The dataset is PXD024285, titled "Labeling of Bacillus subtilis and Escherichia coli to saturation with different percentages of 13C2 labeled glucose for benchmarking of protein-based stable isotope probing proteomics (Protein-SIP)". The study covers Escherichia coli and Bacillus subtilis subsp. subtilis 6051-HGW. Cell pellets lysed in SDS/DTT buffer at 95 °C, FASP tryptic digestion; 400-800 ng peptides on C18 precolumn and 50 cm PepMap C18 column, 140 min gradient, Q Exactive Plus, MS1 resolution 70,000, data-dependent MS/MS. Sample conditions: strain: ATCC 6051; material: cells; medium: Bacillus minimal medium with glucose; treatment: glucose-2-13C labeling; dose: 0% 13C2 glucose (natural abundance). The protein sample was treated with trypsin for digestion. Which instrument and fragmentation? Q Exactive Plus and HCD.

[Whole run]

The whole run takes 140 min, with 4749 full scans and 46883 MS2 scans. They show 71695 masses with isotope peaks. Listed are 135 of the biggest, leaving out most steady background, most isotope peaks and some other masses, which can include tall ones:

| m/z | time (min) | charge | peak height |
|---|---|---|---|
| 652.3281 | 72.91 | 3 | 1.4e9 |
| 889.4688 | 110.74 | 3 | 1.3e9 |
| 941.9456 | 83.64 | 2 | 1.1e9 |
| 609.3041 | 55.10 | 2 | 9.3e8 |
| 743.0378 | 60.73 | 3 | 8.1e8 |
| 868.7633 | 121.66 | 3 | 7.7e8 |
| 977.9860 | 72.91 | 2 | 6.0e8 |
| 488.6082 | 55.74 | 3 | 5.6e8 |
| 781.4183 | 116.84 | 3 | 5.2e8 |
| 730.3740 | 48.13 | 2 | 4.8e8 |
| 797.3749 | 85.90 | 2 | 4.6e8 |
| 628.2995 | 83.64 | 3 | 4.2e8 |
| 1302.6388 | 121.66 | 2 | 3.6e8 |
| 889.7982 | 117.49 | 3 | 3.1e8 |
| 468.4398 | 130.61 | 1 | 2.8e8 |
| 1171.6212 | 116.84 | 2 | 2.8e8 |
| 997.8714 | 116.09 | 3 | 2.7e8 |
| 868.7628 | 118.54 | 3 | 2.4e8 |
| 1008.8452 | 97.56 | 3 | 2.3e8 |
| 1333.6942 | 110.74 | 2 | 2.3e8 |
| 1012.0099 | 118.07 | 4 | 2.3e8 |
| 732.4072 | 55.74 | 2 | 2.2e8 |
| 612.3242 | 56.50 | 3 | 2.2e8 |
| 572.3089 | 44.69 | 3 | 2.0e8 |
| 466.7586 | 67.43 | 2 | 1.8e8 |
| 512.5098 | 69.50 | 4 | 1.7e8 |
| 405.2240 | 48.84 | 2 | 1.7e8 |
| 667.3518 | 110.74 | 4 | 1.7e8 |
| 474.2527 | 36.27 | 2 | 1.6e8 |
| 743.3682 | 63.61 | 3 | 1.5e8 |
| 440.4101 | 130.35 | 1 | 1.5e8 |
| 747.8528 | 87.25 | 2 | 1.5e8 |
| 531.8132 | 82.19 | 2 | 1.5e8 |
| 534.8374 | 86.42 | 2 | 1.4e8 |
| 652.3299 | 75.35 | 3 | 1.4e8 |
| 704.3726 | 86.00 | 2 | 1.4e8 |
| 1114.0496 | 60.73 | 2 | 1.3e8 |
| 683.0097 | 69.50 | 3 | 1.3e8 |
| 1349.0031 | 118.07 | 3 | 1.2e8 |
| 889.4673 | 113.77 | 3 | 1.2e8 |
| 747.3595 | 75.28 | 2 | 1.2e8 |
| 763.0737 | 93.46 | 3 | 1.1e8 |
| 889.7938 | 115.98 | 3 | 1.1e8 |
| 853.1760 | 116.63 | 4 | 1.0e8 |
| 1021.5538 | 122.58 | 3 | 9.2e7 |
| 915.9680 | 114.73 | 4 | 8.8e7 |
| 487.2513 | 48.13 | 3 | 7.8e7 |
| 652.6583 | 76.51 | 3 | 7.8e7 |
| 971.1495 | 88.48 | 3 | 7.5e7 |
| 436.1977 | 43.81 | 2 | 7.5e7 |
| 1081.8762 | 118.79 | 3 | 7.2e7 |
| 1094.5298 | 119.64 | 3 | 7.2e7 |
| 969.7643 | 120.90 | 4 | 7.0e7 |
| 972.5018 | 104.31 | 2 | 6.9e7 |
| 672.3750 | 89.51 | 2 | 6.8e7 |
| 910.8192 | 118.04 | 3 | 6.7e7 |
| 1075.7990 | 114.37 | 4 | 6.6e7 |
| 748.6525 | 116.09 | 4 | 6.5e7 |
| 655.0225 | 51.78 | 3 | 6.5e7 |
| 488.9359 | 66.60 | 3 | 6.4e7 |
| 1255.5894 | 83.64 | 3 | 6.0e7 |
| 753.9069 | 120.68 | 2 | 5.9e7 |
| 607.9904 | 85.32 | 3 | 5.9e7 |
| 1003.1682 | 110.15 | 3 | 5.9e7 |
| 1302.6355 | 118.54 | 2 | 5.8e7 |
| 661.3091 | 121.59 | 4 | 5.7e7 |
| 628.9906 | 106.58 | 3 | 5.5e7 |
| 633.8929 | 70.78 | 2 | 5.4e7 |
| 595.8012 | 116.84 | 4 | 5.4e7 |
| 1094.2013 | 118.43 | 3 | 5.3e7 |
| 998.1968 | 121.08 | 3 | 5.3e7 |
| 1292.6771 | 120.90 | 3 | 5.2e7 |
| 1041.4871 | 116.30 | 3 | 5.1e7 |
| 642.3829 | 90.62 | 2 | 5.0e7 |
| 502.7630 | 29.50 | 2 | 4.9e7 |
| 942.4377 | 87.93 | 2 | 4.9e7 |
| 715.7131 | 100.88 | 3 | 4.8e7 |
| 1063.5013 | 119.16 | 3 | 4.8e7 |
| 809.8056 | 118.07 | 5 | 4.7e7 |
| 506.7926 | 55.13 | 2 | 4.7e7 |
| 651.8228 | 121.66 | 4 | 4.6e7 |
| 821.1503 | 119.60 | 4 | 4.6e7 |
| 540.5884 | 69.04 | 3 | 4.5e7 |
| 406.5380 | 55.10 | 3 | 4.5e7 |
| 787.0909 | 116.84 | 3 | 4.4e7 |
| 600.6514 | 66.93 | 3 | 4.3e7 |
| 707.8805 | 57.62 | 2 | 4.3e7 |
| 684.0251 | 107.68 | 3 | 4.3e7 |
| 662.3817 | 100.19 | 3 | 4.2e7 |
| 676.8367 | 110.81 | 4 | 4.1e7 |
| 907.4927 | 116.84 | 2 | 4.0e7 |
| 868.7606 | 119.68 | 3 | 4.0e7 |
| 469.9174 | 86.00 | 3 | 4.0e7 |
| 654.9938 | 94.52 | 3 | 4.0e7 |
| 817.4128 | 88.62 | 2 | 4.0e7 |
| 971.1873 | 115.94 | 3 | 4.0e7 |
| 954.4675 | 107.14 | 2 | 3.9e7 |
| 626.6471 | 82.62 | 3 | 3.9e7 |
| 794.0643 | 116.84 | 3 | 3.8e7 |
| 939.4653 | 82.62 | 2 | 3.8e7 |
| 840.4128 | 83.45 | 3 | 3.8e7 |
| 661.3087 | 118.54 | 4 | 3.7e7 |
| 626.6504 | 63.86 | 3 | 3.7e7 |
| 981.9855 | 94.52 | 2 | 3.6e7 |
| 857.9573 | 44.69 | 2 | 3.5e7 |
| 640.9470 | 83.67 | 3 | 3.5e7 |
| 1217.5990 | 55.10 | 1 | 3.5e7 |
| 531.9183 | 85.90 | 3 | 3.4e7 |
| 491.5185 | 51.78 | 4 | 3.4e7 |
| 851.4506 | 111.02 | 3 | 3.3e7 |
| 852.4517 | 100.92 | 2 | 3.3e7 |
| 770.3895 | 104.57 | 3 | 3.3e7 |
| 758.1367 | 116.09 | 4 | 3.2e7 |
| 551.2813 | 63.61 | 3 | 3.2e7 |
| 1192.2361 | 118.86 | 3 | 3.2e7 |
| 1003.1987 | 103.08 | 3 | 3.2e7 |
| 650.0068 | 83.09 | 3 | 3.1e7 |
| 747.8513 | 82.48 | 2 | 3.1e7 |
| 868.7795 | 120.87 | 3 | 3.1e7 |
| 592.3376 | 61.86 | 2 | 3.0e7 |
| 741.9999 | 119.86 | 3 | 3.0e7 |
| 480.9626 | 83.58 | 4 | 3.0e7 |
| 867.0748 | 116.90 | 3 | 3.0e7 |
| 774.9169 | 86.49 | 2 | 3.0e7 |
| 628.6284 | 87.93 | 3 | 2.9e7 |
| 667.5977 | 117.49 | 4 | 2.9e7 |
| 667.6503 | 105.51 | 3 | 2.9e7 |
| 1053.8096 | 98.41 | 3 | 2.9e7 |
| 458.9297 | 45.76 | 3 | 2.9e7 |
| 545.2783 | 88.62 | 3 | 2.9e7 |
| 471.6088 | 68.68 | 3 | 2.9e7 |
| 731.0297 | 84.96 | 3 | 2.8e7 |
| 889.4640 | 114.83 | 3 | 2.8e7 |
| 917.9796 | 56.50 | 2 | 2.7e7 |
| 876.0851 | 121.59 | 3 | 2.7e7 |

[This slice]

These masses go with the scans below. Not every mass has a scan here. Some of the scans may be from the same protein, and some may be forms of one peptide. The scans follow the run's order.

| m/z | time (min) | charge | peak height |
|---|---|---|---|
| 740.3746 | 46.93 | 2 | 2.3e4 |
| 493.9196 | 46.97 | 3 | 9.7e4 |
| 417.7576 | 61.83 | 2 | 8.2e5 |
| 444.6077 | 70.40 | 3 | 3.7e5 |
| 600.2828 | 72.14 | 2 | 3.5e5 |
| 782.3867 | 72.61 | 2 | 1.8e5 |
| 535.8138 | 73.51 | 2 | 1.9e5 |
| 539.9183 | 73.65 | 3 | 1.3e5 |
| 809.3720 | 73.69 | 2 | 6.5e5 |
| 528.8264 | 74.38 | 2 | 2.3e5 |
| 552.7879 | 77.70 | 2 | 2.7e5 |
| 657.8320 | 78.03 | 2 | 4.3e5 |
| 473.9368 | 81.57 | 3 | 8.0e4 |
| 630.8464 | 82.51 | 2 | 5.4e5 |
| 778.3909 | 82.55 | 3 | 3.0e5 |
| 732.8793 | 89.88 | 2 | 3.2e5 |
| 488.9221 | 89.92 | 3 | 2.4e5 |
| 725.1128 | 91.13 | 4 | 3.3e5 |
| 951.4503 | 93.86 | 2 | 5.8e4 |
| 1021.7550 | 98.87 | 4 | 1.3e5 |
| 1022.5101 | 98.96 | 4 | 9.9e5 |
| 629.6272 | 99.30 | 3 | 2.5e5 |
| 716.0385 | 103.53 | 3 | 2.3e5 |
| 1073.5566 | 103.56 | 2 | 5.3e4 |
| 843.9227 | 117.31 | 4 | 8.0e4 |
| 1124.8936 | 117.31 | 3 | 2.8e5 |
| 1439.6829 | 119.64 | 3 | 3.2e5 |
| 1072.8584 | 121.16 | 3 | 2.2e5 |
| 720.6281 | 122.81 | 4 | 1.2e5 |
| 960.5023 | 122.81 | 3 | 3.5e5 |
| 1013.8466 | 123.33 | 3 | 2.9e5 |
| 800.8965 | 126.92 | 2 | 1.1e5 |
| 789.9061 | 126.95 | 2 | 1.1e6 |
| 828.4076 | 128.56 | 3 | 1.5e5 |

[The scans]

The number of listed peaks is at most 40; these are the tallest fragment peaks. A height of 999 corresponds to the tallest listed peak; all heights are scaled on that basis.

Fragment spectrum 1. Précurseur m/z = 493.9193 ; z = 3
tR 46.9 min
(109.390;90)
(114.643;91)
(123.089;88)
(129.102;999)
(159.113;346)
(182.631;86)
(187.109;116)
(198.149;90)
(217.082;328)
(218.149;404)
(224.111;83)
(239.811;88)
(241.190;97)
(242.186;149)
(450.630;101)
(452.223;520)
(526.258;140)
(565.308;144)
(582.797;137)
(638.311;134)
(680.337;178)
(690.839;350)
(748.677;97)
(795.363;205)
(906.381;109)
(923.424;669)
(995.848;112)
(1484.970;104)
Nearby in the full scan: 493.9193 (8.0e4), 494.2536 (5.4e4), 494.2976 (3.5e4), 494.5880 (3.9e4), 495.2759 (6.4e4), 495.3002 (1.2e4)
Peptide: VSELKQDDIYNR (confidence 0.99)
Matched peaks: y3 (452.223), y4 (565.308), y5 (680.337), y6 (795.363), y7 (923.424), y8++ (526.258), y9++ (582.797), y11++ (690.839), b2 (187.109), y7-NH3 (906.381), y10-H2O++ (638.311), a2 (159.113), internal SE (217.082), internal LK (242.186)

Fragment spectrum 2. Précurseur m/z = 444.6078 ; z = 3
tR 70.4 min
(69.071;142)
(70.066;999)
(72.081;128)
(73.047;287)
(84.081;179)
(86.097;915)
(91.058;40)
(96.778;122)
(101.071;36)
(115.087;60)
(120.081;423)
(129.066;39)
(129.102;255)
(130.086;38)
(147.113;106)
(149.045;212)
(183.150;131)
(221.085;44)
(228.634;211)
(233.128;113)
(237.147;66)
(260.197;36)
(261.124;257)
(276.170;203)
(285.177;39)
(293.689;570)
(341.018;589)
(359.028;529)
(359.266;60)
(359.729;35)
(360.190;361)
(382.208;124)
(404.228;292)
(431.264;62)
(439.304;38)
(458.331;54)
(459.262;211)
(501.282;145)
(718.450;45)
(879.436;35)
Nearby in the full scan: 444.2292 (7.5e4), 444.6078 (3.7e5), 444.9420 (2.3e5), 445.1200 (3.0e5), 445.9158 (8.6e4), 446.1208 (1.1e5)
Peptide: FKQPIPYVVIK (confidence 0.99)
Matched peaks: y1 (147.113), y2 (260.197), y3 (359.266), y4 (458.331), y6 (718.450), y6++ (359.729), b2 (276.170), b3 (404.228), b4 (501.282), y1-H2O (129.102), y1-NH3 (130.086), internal PY-CO (233.128), internal PY (261.124), internal PYV (360.190), internal PYVV (459.262), immonium P (70.066), immonium V (72.081), immonium K-NH3 (84.081), immonium L/I (86.097), immonium Q (101.071), immonium F (120.081)

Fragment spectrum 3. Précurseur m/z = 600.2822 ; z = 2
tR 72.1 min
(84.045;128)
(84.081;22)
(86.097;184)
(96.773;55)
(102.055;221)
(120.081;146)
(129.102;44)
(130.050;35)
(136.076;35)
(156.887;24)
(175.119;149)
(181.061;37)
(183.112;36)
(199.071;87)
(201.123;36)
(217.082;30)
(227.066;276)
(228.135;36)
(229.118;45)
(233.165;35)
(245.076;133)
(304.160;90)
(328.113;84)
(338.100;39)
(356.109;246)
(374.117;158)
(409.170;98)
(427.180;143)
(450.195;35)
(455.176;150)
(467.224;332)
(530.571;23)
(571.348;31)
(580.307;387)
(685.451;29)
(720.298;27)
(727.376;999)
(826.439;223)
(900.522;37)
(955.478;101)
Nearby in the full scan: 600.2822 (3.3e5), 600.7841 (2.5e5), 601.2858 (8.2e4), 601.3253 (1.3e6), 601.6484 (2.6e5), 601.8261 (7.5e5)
Peptide: EDEVFLYER (confidence 0.99)
Matched peaks: y1 (175.119), y2 (304.160), y3 (467.224), y4 (580.307), y5 (727.376), y6 (826.439), y7 (955.478), b2 (245.076), b3 (374.117), y3-NH3 (450.195), b2-H2O (227.066), b3-H2O (356.109), b4-H2O (455.176), a1 (102.055), a2 (217.082), internal EV-CO (201.123), internal EV (229.118), immonium E-H2O (84.045), immonium L/I (86.097), immonium F (120.081), immonium Y (136.076)

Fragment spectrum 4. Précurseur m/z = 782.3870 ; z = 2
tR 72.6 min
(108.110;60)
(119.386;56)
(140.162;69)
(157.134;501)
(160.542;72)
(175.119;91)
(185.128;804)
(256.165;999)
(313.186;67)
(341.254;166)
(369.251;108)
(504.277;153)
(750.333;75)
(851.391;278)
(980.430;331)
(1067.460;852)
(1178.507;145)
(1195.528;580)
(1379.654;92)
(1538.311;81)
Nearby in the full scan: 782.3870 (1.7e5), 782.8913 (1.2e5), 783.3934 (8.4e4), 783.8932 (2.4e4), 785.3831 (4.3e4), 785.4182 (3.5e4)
Peptide: ALAIQSETMDSIER (confidence 0.99)
Matched peaks: y1 (175.119), y4 (504.277), y6 (750.333), y7 (851.391), y8 (980.430), y9 (1067.460), y10 (1195.528), y12 (1379.654), b2 (185.128), b3 (256.165), b4 (369.251), y10-NH3 (1178.507), a2 (157.134), a4 (341.254), internal AIQ (313.186)

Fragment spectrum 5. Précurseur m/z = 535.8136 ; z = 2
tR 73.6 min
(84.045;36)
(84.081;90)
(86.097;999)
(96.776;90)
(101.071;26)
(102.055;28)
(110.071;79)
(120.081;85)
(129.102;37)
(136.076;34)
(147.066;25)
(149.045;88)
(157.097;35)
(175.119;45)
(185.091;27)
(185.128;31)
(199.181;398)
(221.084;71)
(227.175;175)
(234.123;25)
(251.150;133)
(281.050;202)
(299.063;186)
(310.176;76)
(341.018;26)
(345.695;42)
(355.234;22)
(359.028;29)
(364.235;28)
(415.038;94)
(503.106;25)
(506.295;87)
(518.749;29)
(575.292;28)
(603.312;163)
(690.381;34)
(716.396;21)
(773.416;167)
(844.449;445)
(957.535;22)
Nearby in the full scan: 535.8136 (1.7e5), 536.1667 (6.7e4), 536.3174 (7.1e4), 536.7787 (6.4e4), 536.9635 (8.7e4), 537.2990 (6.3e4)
Peptide: IIAGLGELER (confidence 0.99)
Matched peaks: y1 (175.119), y5 (603.312), y6 (716.396), y7 (773.416), y8 (844.449), y9 (957.535), b2 (227.175), b4 (355.234), a2 (199.181), internal IA (185.128), immonium E-H2O (84.045), immonium L/I (86.097), immonium E (102.055)

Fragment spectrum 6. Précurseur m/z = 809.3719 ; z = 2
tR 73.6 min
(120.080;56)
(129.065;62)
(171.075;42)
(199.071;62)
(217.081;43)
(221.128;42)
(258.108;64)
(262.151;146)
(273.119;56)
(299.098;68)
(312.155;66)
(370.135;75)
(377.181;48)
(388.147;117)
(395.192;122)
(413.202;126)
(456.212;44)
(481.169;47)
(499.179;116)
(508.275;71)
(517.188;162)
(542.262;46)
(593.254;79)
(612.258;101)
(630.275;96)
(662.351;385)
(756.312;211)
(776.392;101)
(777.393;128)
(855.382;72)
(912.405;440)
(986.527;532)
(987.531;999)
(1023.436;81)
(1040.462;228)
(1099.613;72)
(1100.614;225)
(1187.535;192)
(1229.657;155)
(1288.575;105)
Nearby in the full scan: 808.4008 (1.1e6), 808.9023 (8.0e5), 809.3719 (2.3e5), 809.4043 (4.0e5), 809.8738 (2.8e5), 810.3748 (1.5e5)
Peptide: ESLTFQGVYSEDSR (confidence 0.99)
Matched peaks: y2 (262.151), y3 (377.181), y5 (593.254), y6 (756.312), y7 (855.382), y8 (912.405), y9 (1040.462), y10 (1187.535), y11 (1288.575), b2 (217.081), y9-NH3 (1023.436), b2-H2O (199.071), b3-H2O (312.155), b4-H2O (413.202), immonium F (120.080)
Looks chimeric with: DGSGAELPINPGPTYK (2+), giving b5 (388.147), y4 (508.275), b6 (517.188), b7 (630.275), y6 (662.351), y7 (776.392), y9 (986.527), y10 (1099.613)

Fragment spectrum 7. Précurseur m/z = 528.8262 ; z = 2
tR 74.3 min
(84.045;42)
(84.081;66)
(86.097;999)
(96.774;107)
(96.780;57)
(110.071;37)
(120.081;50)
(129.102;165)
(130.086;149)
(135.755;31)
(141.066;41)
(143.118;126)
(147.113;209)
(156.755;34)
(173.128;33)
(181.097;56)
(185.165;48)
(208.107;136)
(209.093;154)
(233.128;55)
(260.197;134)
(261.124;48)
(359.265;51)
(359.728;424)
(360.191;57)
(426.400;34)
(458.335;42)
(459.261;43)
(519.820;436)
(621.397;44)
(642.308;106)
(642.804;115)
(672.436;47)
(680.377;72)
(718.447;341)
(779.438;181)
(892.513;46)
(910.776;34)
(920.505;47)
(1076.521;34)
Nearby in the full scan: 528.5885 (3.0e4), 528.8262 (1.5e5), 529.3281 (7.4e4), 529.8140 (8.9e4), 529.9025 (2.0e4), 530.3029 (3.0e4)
Relative to scan 2, the neutral mass is about 275.16 Da lighter. Recurring here: scan 2's y1, y2, y3, y4, y6 and y6++.
Peptide: QPIPYVVIK (confidence 0.99)
Matched peaks: y1 (147.113), y2 (260.197), y3 (359.265), y4 (458.335), y5 (621.397), y6 (718.447), y6++ (359.728), y1-H2O (129.102), y1-NH3 (130.086), b2-H2O (208.107), b2-NH3 (209.093), b6-H2O (680.377), b7-H2O (779.438), precursor-H2O++ (519.820), internal PY-CO (233.128), internal PY (261.124), internal PYV (360.191), internal PYVV (459.261), immonium Q-NH3 (84.045), immonium K-NH3 (84.081), immonium L/I (86.097)

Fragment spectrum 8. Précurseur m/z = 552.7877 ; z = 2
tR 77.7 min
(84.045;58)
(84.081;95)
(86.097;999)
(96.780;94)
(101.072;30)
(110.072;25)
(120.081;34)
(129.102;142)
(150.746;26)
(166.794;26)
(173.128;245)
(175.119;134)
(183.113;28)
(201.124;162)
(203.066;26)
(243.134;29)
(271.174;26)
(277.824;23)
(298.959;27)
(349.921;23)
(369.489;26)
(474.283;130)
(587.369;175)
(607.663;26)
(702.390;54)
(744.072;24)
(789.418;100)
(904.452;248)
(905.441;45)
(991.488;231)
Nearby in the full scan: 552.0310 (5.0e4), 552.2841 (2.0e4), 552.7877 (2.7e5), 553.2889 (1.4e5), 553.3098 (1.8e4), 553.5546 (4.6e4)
Peptide: LSDSDIWLR (confidence 0.75); LSDSDIWIR (confidence 0.25)
Matched peaks (best match): y1 (175.119), y3 (474.283), y4 (587.369), y5 (702.390), y6 (789.418), y7 (904.452), y8 (991.488), b2 (201.124), y2-NH3 (271.174), b2-H2O (183.113), a2 (173.128), internal SD (203.066), immonium L/I (86.097)

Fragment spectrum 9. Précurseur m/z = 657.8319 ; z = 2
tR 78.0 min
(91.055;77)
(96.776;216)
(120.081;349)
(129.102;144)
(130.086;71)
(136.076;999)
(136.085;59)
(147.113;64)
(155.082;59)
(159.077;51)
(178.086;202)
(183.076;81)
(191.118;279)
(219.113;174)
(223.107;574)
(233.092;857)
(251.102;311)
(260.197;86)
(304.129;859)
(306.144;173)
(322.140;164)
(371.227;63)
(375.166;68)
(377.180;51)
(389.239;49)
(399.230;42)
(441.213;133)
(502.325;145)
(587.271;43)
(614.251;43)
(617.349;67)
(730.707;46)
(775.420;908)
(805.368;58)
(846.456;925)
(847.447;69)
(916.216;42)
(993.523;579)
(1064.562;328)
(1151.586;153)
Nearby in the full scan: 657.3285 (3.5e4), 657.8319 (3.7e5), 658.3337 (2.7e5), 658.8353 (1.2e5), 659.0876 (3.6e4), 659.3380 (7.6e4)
Peptide: YSAFAGTDLELK (confidence 0.99)
Matched peaks: y1 (147.113), y2 (260.197), y3 (389.239), y4 (502.325), y5 (617.349), y7 (775.420), y8 (846.456), y9 (993.523), y10 (1064.562), y11 (1151.586), b2 (251.102), b3 (322.140), y1-H2O (129.102), y1-NH3 (130.086), y3-H2O (371.227), b2-H2O (233.092), b3-H2O (304.129), a2 (223.107), internal SA (159.077), internal AF-CO (191.118), internal AF (219.113), internal SAF (306.144), internal SAFA (377.180), immonium F (120.081), immonium Y (136.076)

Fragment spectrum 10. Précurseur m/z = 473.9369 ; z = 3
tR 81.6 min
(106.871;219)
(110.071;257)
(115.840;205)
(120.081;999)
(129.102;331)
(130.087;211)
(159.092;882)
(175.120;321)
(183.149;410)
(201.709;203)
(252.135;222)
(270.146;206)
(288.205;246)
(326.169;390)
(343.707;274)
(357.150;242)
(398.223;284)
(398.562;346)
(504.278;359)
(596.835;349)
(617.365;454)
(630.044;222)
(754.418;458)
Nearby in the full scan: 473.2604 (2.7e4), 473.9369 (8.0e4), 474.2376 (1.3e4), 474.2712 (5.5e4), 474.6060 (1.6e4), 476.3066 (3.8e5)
Peptide: AGVPIDIHLTLDR (confidence 0.90)
Matched peaks: y1 (175.120), y4 (504.278), y5 (617.365), y6 (754.418), y10++ (596.835), internal PID (326.169), immonium H (110.071)

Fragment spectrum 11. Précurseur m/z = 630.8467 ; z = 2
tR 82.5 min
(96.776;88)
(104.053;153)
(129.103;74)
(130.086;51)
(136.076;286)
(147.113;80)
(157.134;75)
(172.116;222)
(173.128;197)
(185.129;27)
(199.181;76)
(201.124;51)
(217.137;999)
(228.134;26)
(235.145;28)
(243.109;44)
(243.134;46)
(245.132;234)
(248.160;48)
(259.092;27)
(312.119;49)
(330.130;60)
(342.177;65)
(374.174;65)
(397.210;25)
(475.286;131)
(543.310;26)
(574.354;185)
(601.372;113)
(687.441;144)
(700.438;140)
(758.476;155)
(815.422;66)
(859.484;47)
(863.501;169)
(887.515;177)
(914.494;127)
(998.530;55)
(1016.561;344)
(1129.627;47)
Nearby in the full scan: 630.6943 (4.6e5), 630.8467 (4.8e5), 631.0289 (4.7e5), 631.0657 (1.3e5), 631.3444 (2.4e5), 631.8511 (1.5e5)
Peptide: MIEEAIVNLTK (confidence 0.99)
Matched peaks: y1 (147.113), y2 (248.160), y4 (475.286), y5 (574.354), y6 (687.441), y7 (758.476), y8 (887.515), y9 (1016.561), b2 (245.132), b3 (374.174), y1-H2O (129.103), y1-NH3 (130.086), a2 (217.137), internal AI-CO (157.134), internal AI (185.129), internal NL (228.134), internal IE (243.134), internal EE (259.092), internal EEA-H2O (312.119), internal EEA (330.130), immonium M (104.053)
Looks chimeric with: SLNGLKSDVIYVNQVLK (3+), giving b2 (201.124), y6 (700.438), b8 (815.422), y7 (863.501), b9 (914.494)

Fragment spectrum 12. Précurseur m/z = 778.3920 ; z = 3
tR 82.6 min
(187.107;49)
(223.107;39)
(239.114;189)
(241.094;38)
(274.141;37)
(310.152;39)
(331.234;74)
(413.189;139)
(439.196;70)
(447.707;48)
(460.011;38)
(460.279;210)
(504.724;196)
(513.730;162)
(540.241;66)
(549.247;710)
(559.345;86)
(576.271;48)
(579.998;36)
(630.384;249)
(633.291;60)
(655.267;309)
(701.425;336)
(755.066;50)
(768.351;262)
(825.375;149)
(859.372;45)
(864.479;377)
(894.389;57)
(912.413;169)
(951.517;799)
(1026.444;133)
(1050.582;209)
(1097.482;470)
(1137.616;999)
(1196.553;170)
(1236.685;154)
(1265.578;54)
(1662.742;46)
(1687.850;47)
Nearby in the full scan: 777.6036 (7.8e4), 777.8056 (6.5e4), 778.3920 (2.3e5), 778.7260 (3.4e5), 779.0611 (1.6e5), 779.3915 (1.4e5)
Peptide: THAETDIGSNAVSVSYAAVELAK (confidence 0.99)
Matched peaks: y3 (331.234), y4 (460.279), y5 (559.345), y6 (630.384), y7 (701.425), y8 (864.479), y9 (951.517), y10 (1050.582), y11 (1137.616), y12 (1236.685), b2 (239.114), b3 (310.152), b4 (439.196), b5 (540.241), b6 (655.267), b7 (768.351), b8 (825.375), b8++ (413.189), b9 (912.413), b10 (1026.444), b10++ (513.730), b11 (1097.482), b11++ (549.247), b12 (1196.553), b9-H2O (894.389), b9-H2O++ (447.707), b10-H2O++ (504.724), b13-H2O (1265.578), b13-H2O++ (633.291), internal VS (187.107), internal SVS (274.141)

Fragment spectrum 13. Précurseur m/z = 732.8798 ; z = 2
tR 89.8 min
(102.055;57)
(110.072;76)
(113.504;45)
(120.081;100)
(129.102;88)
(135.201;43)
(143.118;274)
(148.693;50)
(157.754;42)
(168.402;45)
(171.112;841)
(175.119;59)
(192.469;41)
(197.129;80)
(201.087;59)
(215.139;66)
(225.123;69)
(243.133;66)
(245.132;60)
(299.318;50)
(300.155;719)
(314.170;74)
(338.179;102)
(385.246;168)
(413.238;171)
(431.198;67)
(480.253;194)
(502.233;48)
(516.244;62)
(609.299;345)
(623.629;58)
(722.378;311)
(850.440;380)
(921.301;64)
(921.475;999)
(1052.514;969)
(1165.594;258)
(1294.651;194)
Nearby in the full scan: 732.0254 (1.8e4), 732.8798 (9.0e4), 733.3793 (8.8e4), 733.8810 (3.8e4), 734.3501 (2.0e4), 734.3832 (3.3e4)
Peptide: VAEIMAQIEAAYR (confidence 0.99)
Matched peaks: y1 (175.119), y2 (338.179), y4 (480.253), y5 (609.299), y6 (722.378), y7 (850.440), y8 (921.475), y9 (1052.514), y10 (1165.594), y11 (1294.651), b2 (171.112), b3 (300.155), b4 (413.238), a2 (143.118), a4 (385.246), internal AE (201.087), internal EI-CO (215.139), internal EI-H2O (225.123), internal EI (243.133), internal IM (245.132), internal AEI (314.170), immonium E (102.055)

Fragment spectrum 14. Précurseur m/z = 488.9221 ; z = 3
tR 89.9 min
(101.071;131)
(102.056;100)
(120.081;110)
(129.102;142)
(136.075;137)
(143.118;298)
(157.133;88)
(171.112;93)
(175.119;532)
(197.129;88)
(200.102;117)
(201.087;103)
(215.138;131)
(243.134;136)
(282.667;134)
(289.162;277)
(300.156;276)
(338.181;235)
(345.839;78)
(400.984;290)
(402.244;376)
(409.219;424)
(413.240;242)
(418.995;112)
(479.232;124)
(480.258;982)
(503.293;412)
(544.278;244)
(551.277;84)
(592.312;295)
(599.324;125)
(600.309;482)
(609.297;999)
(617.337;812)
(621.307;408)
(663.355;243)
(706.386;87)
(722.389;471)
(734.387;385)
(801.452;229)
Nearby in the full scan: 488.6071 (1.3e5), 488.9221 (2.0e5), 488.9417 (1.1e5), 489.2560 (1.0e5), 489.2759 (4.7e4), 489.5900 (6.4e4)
Same neutral mass as scan 13, at another charge and at about the same time. Shared peaks include scan 13's b2, b3, b4, y1, y2, y4, y5 and y6.
Peptide: VAEIMAQIEAAYR (confidence 0.99)
Matched peaks: y1 (175.119), y2 (338.181), y3 (409.219), y4 (480.258), y5 (609.297), y6 (722.389), b2 (171.112), b3 (300.156), b4 (413.240), b5 (544.278), a2 (143.118), internal AQ (200.102), internal AE (201.087), internal EI-CO (215.138), internal EI (243.134), immonium Q (101.071), immonium E (102.056), immonium Y (136.075)
Looks chimeric with: INHNIAALNTLNR (3+), giving y2 (289.162), y3 (402.244), y4 (503.293), y5 (617.337), b6 (663.355), y7 (801.452)

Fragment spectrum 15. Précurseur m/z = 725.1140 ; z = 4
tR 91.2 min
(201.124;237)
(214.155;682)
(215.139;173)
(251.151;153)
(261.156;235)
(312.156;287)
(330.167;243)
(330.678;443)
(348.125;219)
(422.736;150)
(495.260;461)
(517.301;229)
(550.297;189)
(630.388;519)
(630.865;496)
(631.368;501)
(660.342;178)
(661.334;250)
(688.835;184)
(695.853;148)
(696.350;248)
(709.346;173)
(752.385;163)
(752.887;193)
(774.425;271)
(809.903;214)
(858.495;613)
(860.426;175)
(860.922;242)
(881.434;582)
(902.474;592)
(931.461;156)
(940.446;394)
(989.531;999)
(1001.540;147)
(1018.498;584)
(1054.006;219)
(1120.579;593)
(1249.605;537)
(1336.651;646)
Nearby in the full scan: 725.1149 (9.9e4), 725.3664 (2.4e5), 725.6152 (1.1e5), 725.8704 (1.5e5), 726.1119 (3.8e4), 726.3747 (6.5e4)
Peptide: QIGELHLAGVC(cam)TDIC(cam)VLHTAVDAYNK (confidence 0.90)
Matched peaks: y2 (261.156), y4 (495.260), y6 (709.346), y8 (881.434), y9 (1018.498), y12++ (695.853), y13++ (752.385), y14++ (809.903), y15++ (860.426), y16++ (940.446), y19++ (1054.006), b6-H2O (660.342), b6-NH3 (661.334), b6-H2O++ (330.678), b7-NH3 (774.425), b8-H2O++ (422.736), b9-NH3 (902.474), b10-NH3 (1001.540), b13-H2O++ (688.835), b17-H2O++ (931.461), a2 (214.155), internal LH (251.151), internal TDI-H2O (312.156), internal TDI (330.167), y12++ iso1 (696.350), y13++ iso1 (752.887), y15++ iso1 (860.922)

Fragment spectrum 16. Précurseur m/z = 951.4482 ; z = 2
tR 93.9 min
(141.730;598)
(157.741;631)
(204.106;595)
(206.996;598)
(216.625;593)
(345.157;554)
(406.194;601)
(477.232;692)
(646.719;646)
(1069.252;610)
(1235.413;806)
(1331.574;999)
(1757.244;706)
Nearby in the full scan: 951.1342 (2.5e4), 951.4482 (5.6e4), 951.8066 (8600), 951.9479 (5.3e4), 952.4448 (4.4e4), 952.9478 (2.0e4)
Peptide: ALIC(cam)IDYTNDFVASDGK (confidence 0.60)
Matched peaks: y4 (406.194), y5 (477.232), y12 (1331.574)

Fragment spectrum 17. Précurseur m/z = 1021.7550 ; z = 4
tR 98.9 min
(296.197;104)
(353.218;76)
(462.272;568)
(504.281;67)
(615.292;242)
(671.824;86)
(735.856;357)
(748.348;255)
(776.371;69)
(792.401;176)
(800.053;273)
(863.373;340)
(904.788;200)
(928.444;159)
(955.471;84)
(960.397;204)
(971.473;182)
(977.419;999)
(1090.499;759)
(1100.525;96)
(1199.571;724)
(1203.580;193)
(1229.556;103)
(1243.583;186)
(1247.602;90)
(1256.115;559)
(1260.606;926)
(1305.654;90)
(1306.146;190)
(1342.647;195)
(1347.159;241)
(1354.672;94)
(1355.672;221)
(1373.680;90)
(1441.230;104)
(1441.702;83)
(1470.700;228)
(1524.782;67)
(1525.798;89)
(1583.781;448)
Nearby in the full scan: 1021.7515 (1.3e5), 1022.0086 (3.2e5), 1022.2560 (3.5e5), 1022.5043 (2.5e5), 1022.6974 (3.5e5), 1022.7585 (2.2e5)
Peptide: LNTDRELEEELQINEEDKQAIVTLGLINDDENSVGK (confidence 0.90)
Matched peaks: y5 (504.281), y7 (748.348), y8 (863.373), y9 (977.419), y10 (1090.499), y11 (1203.580), y12 (1260.606), y13 (1373.680), b8 (971.473), b9 (1100.525), b10 (1229.556), b10++ (615.292), b11 (1342.647), b11++ (671.824), b12 (1470.700), b12++ (735.856), b13 (1583.781), b13++ (792.401), b19+++ (776.371), b20++ (1199.571), b20+++ (800.053), b21++ (1256.115), b22++ (1305.654), b25++ (1441.230), y9-NH3 (960.397), y12-NH3 (1243.583), y13-H2O (1355.672), b21-NH3++ (1247.602), b23-H2O++ (1347.159), b22++ iso1 (1306.146)

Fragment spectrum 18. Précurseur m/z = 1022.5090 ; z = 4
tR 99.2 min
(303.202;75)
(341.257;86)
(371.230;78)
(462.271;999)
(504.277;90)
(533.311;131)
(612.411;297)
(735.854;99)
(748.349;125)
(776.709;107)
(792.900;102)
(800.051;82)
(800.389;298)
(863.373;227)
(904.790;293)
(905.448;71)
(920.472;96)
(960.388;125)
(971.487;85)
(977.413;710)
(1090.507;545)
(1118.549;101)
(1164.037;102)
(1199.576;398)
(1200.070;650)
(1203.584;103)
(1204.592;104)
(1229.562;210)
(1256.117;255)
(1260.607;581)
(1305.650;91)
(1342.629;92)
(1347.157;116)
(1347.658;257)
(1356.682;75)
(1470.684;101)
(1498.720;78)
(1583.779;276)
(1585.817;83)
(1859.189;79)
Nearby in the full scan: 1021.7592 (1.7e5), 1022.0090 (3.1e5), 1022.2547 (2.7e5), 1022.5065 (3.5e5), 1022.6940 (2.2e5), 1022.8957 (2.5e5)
Peptide: LNTDRELEEELQINEEDKQAIVTLGLINDDENSVGK with an M+3 precursor (confidence 0.85)
Matched peaks: y3 (303.202), y5 (504.277), y7 (748.349), y8 (863.373), y9 (977.413), y10 (1090.507), y11 (1203.584), y12 (1260.607), b8 (971.487), b10 (1229.562), b11 (1342.629), b12 (1470.684), b12++ (735.854), b13 (1583.779), b19++ (1164.037), b20++ (1199.576), b20+++ (800.051), b21++ (1256.117), b22++ (1305.650), y9-NH3 (960.388), y13-NH3 (1356.682), b23-H2O++ (1347.157), b23-NH3++ (1347.658), internal VTLG (371.230), b20+++ iso1 (800.389), b20++ iso1 (1200.070), y11 iso1 (1204.592)

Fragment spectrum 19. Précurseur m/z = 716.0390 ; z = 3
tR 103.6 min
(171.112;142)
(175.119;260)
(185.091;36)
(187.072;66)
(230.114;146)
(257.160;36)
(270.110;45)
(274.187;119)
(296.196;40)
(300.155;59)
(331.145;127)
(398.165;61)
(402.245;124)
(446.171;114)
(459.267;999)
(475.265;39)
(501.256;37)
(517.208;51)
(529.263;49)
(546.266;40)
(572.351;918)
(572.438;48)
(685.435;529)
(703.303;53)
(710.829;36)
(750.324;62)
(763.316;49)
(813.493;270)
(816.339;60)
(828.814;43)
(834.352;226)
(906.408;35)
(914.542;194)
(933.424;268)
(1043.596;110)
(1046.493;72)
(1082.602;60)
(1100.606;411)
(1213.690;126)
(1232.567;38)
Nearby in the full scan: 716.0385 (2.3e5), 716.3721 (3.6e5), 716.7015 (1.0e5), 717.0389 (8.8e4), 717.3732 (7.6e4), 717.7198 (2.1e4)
Peptide: VAC(cam)GLDSMVIGETQILGQVR (confidence 0.99)
Matched peaks: y1 (175.119), y2 (274.187), y3 (402.245), y4 (459.267), y5 (572.351), y6 (685.435), y7 (813.493), y8 (914.542), y10 (1100.606), y11 (1213.690), b2 (171.112), b3 (331.145), b7 (703.303), b8 (834.352), b9 (933.424), b10 (1046.493), b12 (1232.567), y2-NH3 (257.160), y10-H2O (1082.602), b8-H2O (816.339), internal GE (187.072), internal TQ (230.114), internal IGE (300.155), internal C(cam)GLD (446.171)

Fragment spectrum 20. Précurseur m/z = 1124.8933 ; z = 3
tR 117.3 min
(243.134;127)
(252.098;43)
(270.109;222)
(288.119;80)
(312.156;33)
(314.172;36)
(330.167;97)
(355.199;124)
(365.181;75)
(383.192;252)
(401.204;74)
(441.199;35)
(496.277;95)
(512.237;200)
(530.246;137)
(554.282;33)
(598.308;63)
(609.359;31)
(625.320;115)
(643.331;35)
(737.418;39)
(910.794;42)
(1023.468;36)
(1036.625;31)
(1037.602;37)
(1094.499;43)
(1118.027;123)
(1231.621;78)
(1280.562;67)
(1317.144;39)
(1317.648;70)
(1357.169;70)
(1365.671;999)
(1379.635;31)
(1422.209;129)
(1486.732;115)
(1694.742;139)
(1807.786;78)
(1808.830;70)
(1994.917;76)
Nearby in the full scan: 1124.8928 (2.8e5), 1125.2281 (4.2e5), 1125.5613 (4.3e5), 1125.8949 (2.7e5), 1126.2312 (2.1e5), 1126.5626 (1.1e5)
Peptide: EASIELPGDLILQSVIGEEVGEAGTLEC(cam)C(cam)KR (confidence 0.90)
Matched peaks: y8 (1023.468), y8++ (512.237), y9 (1094.499), y11 (1280.562), y12 (1379.635), y15 (1694.742), y20++ (1118.027), y24++ (1317.144), y25++ (1365.671), y26++ (1422.209), y27++ (1486.732), b3 (288.119), b4 (401.204), b5 (530.246), b6 (643.331), y25-NH3++ (1357.169), b3-H2O (270.109), b4-H2O (383.192), b6-H2O (625.320), internal IE (243.134), internal SIE-H2O (312.156), internal SIE (330.167), internal PGDLI (496.277), internal PGDLIL (609.359), y24++ iso1 (1317.648)

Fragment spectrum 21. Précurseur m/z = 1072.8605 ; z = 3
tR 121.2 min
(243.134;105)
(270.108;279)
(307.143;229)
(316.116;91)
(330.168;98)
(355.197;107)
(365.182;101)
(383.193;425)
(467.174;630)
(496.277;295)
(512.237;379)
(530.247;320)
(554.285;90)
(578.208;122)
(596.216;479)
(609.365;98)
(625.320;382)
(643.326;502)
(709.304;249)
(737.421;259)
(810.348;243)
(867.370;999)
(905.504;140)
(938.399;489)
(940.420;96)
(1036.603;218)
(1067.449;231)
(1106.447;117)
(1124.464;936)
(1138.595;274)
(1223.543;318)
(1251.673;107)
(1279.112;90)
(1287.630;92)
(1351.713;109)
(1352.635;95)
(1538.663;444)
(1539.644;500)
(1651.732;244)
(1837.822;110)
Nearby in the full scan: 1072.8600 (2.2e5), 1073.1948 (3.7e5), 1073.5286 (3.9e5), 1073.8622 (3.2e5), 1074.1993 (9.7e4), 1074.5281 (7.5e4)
Compared with scan 20, the neutral mass is about 156.10 Da lighter. The peaks in common include that scan's b5 and b6. Shifted by that mass: that scan's y8 to 867.370 (y7 here), y9 to 938.399 (y8 here), y11 to 1124.464 (y10 here), y12 to 1223.543 (y11 here), y15 to 1538.663 (y14 here).
Peptide: EASIELPGDLILQSVIGEEVGEAGTLEC(cam)C(cam)K (confidence 0.99)
Matched peaks: y2 (307.143), y3 (467.174), y4 (596.216), y5 (709.304), y6 (810.348), y7 (867.370), y8 (938.399), y9 (1067.449), y10 (1124.464), y11 (1223.543), y14 (1538.663), y15 (1651.732), y17 (1837.822), y24++ (1287.630), b5 (530.247), b6 (643.326), b11 (1138.595), b12 (1251.673), y4-H2O (578.208), y10-H2O (1106.447), y24-NH3++ (1279.112), b3-H2O (270.108), b4-H2O (383.193), b5-H2O (512.237), b6-H2O (625.320), internal IE (243.134), internal GEE (316.116), internal SIE (330.168), internal PGDLI (496.277), internal PGDLIL (609.365)

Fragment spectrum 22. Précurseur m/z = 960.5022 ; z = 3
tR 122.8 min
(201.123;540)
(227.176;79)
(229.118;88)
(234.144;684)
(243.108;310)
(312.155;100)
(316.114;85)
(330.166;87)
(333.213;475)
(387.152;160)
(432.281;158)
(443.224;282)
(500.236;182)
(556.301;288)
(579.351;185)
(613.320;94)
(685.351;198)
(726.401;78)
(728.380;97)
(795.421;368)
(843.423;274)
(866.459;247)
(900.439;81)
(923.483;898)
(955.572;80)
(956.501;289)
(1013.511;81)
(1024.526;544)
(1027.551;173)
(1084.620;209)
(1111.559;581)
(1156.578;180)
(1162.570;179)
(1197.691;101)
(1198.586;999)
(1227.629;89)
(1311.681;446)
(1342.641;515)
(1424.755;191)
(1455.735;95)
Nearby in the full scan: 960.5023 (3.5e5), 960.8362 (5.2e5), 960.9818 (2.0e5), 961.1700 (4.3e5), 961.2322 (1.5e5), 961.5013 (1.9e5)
Peptide: SLNQLESALAEADILISSTGASEFVVSK (confidence 0.99)
Matched peaks: y2 (234.144), y3 (333.213), y4 (432.281), y5 (579.351), y7 (795.421), y8 (866.459), y9 (923.483), y10 (1024.526), y11 (1111.559), y12 (1198.586), y13 (1311.681), y14 (1424.755), b2 (201.123), b4 (443.224), b5 (556.301), b6 (685.351), b8 (843.423), b9 (956.501), b10 (1027.551), b11 (1156.578), b12 (1227.629), b13 (1342.641), b14 (1455.735), internal IL (227.176), internal DI (229.118), internal NQ (243.108), internal LES-H2O (312.155), internal EAD (316.114), internal LES (330.166), internal AEAD (387.152)

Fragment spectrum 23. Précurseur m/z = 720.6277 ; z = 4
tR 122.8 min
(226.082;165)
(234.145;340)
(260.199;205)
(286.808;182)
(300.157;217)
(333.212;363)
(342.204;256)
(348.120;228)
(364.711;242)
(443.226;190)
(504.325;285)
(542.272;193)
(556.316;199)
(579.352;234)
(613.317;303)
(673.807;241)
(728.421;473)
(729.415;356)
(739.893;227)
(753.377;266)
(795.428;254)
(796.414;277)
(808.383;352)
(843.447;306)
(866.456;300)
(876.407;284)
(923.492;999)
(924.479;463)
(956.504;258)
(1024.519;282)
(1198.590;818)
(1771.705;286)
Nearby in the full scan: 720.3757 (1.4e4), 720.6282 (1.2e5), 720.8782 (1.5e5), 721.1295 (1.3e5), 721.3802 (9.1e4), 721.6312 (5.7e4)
The same neutral mass as scan 22, in a different charge state and at about the same time. Shared peaks include that scan's y2, y3, y5, y7, y8, y9, y10 and y12.
Peptide: SLNQLESALAEADILISSTGASEFVVSK (confidence 0.90)
Matched peaks: y2 (234.145), y3 (333.212), y5 (579.352), y7 (795.428), y8 (866.456), y9 (923.492), y10 (1024.519), y12 (1198.590), b4 (443.226), b5 (556.316), b9 (956.504), internal ADI (300.157), internal DIL (342.204)

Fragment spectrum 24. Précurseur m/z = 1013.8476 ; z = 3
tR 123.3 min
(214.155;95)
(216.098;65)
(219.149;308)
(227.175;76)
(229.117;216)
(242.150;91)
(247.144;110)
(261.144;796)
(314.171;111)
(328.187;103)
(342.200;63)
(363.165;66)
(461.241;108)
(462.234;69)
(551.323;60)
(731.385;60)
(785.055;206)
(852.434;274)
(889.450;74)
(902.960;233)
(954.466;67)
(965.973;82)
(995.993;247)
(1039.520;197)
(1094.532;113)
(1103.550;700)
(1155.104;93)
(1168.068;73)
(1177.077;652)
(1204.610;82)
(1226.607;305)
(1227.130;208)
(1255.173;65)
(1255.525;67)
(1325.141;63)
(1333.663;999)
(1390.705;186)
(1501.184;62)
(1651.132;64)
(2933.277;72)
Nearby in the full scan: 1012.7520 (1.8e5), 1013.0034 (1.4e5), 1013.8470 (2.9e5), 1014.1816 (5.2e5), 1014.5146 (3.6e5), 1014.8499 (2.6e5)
Peptide: VSELKQDDIYNRLETWSQFVVDILE (confidence 0.90)
Matched peaks: y2 (261.144), b14++ (852.434), b15++ (902.960), b16++ (995.993), b17++ (1039.520), b18++ (1103.550), b19++ (1177.077), b20++ (1226.607), b22++ (1333.663), b18-H2O++ (1094.532), b19-H2O++ (1168.068), b22-NH3++ (1325.141), internal SQ (216.098), internal FV-CO (219.149), internal IL (227.175), internal DI (229.117), internal FV (247.144), internal VVD (314.171), internal VDI (328.187), internal DIL (342.200), internal SQF (363.165), internal FVVD (461.241), internal SQFV (462.234)

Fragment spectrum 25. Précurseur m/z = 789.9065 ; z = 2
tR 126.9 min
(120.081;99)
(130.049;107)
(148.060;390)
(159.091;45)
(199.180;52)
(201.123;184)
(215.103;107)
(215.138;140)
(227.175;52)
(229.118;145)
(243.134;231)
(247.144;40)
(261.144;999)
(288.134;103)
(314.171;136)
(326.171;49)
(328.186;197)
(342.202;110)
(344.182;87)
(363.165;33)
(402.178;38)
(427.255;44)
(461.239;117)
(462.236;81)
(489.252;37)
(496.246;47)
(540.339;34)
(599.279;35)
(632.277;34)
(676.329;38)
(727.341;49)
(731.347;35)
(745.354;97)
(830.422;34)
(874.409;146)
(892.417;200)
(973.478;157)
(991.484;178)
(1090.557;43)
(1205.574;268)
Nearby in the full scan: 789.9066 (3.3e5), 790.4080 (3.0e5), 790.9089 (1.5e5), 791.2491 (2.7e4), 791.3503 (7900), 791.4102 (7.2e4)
Peptide: LETWSQFVVDILE (confidence 0.99)
Matched peaks: y1 (148.060), y2 (261.144), y4 (489.252), b2 (243.134), b3 (344.182), b6 (745.354), b7 (892.417), b8 (991.484), b9 (1090.557), b10 (1205.574), y1-H2O (130.049), b3-H2O (326.171), b5-H2O (599.279), b6-H2O (727.341), b7-H2O (874.409), b8-H2O (973.478), a2 (215.138), internal IL-CO (199.180), internal DI-CO (201.123), internal VD (215.103), internal IL (227.175), internal DI (229.118), internal FV (247.144), internal TW (288.134), internal VVD (314.171), internal VDI (328.186), internal DIL (342.202), internal SQF (363.165), internal WSQ (402.178), internal VVDI (427.255), internal FVVD (461.239), internal SQFV (462.236), immonium F (120.081), immonium W (159.091)

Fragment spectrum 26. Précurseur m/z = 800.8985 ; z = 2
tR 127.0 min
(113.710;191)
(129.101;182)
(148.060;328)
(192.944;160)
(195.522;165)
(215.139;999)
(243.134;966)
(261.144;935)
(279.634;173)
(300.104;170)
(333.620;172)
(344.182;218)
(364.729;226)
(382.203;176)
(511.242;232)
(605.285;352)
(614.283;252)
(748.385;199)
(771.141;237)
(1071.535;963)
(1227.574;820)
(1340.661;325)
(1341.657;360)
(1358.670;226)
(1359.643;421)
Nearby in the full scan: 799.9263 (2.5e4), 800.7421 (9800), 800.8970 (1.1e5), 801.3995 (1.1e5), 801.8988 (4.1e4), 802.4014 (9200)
Compared with scan 25, this peptide measures about 21.98 Da heavier. Recurring here: that scan's b2, b3, y1 and y2. Shifted by that mass: scan 25's b10 to 1227.574, y4 to 511.242.
Peptide: LETWSQFVVDILE with a sodium ion in place of a proton (+21.982 Da); the site is not settled (confidence 0.90)
Matched peaks: y1 (148.060), y2 (261.144), y4 (511.242), y9 (1071.535), y11 (1358.670), b2 (243.134), b3 (344.182), b10 (1227.574), b11 (1340.661), y11-NH3 (1341.657), a2 (215.139)

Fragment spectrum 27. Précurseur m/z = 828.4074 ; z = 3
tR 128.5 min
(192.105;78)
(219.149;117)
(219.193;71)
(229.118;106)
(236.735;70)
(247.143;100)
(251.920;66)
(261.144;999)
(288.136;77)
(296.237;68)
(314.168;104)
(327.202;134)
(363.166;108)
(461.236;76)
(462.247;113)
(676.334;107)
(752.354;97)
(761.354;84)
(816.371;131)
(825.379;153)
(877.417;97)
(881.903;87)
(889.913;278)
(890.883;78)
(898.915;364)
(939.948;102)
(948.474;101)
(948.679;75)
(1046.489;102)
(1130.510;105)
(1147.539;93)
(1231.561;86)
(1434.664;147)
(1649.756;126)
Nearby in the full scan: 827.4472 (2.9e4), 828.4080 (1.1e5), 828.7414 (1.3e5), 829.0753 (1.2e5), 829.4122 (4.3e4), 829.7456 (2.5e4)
Relative to scan 24, this peptide measures about 556.32 Da lighter. The peaks in common include scan 24's y2. Moved by the same mass, divided by the ion's charge: scan 24's b17++ to 761.354 (b12++ here), b18++ to 825.379 (b13++ here), b19++ to 898.915 (b14++ here).
Peptide: QDDIYNRLETWSQFVVDILE (confidence 0.90)
Matched peaks: y2 (261.144), b9 (1147.539), b11 (1434.664), b12++ (761.354), b13 (1649.756), b13++ (825.379), b14++ (898.915), b9-NH3 (1130.510), b10-NH3 (1231.561), b13-H2O++ (816.371), b14-H2O++ (889.913), b17-H2O++ (1046.489), internal FV-CO (219.149), internal DI (229.118), internal FV (247.143), internal TW (288.136), internal VVD (314.168), internal SQF (363.166), internal FVVD (461.236)

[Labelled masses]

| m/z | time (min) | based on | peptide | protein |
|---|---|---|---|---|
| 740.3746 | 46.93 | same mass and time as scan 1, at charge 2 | VSELKQDDIYNR | ymaB |
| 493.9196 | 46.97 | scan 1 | VSELKQDDIYNR | ymaB |
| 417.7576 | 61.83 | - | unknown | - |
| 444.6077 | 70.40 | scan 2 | FKQPIPYVVIK | ymaB |
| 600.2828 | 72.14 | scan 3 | EDEVFLYER | ymaB |
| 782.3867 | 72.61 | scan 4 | ALAIQSETMDSIER | hemA |
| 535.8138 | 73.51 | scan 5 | IIAGLGELER | ylmB |
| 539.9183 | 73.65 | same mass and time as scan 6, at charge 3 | ESLTFQGVYSEDSR | ymaB |
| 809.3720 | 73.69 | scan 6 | ESLTFQGVYSEDSR | ymaB |
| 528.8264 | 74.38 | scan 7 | QPIPYVVIK | ymaB |
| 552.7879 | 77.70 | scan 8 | LSDSDIWLR (I or L uncertain) | ylmB |
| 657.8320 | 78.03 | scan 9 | YSAFAGTDLELK | pncA |
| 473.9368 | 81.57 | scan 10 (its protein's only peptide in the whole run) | AGVPIDIHLTLDR | licH (rests on one peptide) |
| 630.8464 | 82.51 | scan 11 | MIEEAIVNLTK | pncA |
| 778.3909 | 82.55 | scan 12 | THAETDIGSNAVSVSYAAVELAK | hemA |
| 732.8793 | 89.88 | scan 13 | VAEIMAQIEAAYR | ymaB |
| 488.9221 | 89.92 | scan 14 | VAEIMAQIEAAYR | ymaB |
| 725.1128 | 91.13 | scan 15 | QIGELHLAGVC(cam)TDIC(cam)VLHTAVDAYNK | pncA |
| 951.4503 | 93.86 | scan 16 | ALIC(cam)IDYTNDFVASDGK (uncertain) | pncA, if the peptide is right |
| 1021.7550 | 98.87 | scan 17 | LNTDRELEEELQINEEDKQAIVTLGLINDDENSVGK | ymaB |
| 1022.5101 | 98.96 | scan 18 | LNTDRELEEELQINEEDKQAIVTLGLINDDENSVGK with an M+3 precursor | ymaB |
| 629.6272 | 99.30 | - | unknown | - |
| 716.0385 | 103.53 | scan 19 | VAC(cam)GLDSMVIGETQILGQVR | hemA |
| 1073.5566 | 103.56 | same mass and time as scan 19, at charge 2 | VAC(cam)GLDSMVIGETQILGQVR | hemA |
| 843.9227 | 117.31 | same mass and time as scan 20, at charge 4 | EASIELPGDLILQSVIGEEVGEAGTLEC(cam)C(cam)KR | ylmB |
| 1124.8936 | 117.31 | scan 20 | EASIELPGDLILQSVIGEEVGEAGTLEC(cam)C(cam)KR | ylmB |
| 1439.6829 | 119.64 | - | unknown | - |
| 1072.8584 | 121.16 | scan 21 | EASIELPGDLILQSVIGEEVGEAGTLEC(cam)C(cam)K | ylmB |
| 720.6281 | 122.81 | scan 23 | SLNQLESALAEADILISSTGASEFVVSK | hemA |
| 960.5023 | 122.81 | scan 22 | SLNQLESALAEADILISSTGASEFVVSK | hemA |
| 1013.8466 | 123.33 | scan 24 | VSELKQDDIYNRLETWSQFVVDILE | ymaB |
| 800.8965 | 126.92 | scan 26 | LETWSQFVVDILE + a sodium ion in place of a proton (+21.982 Da) (site open) | ymaB |
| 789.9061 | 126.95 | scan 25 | LETWSQFVVDILE | ymaB |
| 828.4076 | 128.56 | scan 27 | QDDIYNRLETWSQFVVDILE | ymaB |

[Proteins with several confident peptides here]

- Scans 1, 2, 3, 6, 7, 13, 14, 17, 18, 24, 25, 26 and 27: 10 peptides of Protein YmaB (ymaB, P50619). These scans cover residues 20-46, 59-69, 71-79, 115-150 and 182-206 of its 206 residues.
- Scans 4, 12, 19, 22 and 23: 4 peptides of Glutamyl-tRNA reductase (hemA, P16618). These scans cover residues 103-122, 152-174, 232-259 and 352-365 of its 455 residues.
- Scans 5, 8, 20 and 21: 4 peptides of N-formyl-4-amino-5-aminomethyl-2-methylpyrimidine deformylase (ylmB, O31724). These scans cover residues 139-169, 232-241 and 305-313 of its 426 residues.
- Scans 9, 11 and 15: 3 peptides of Uncharacterized isochorismatase family protein PncA (pncA, O32091). These scans cover residues 29-39, 106-117 and 122-147 of its 183 residues. Scan 16 may belong here too.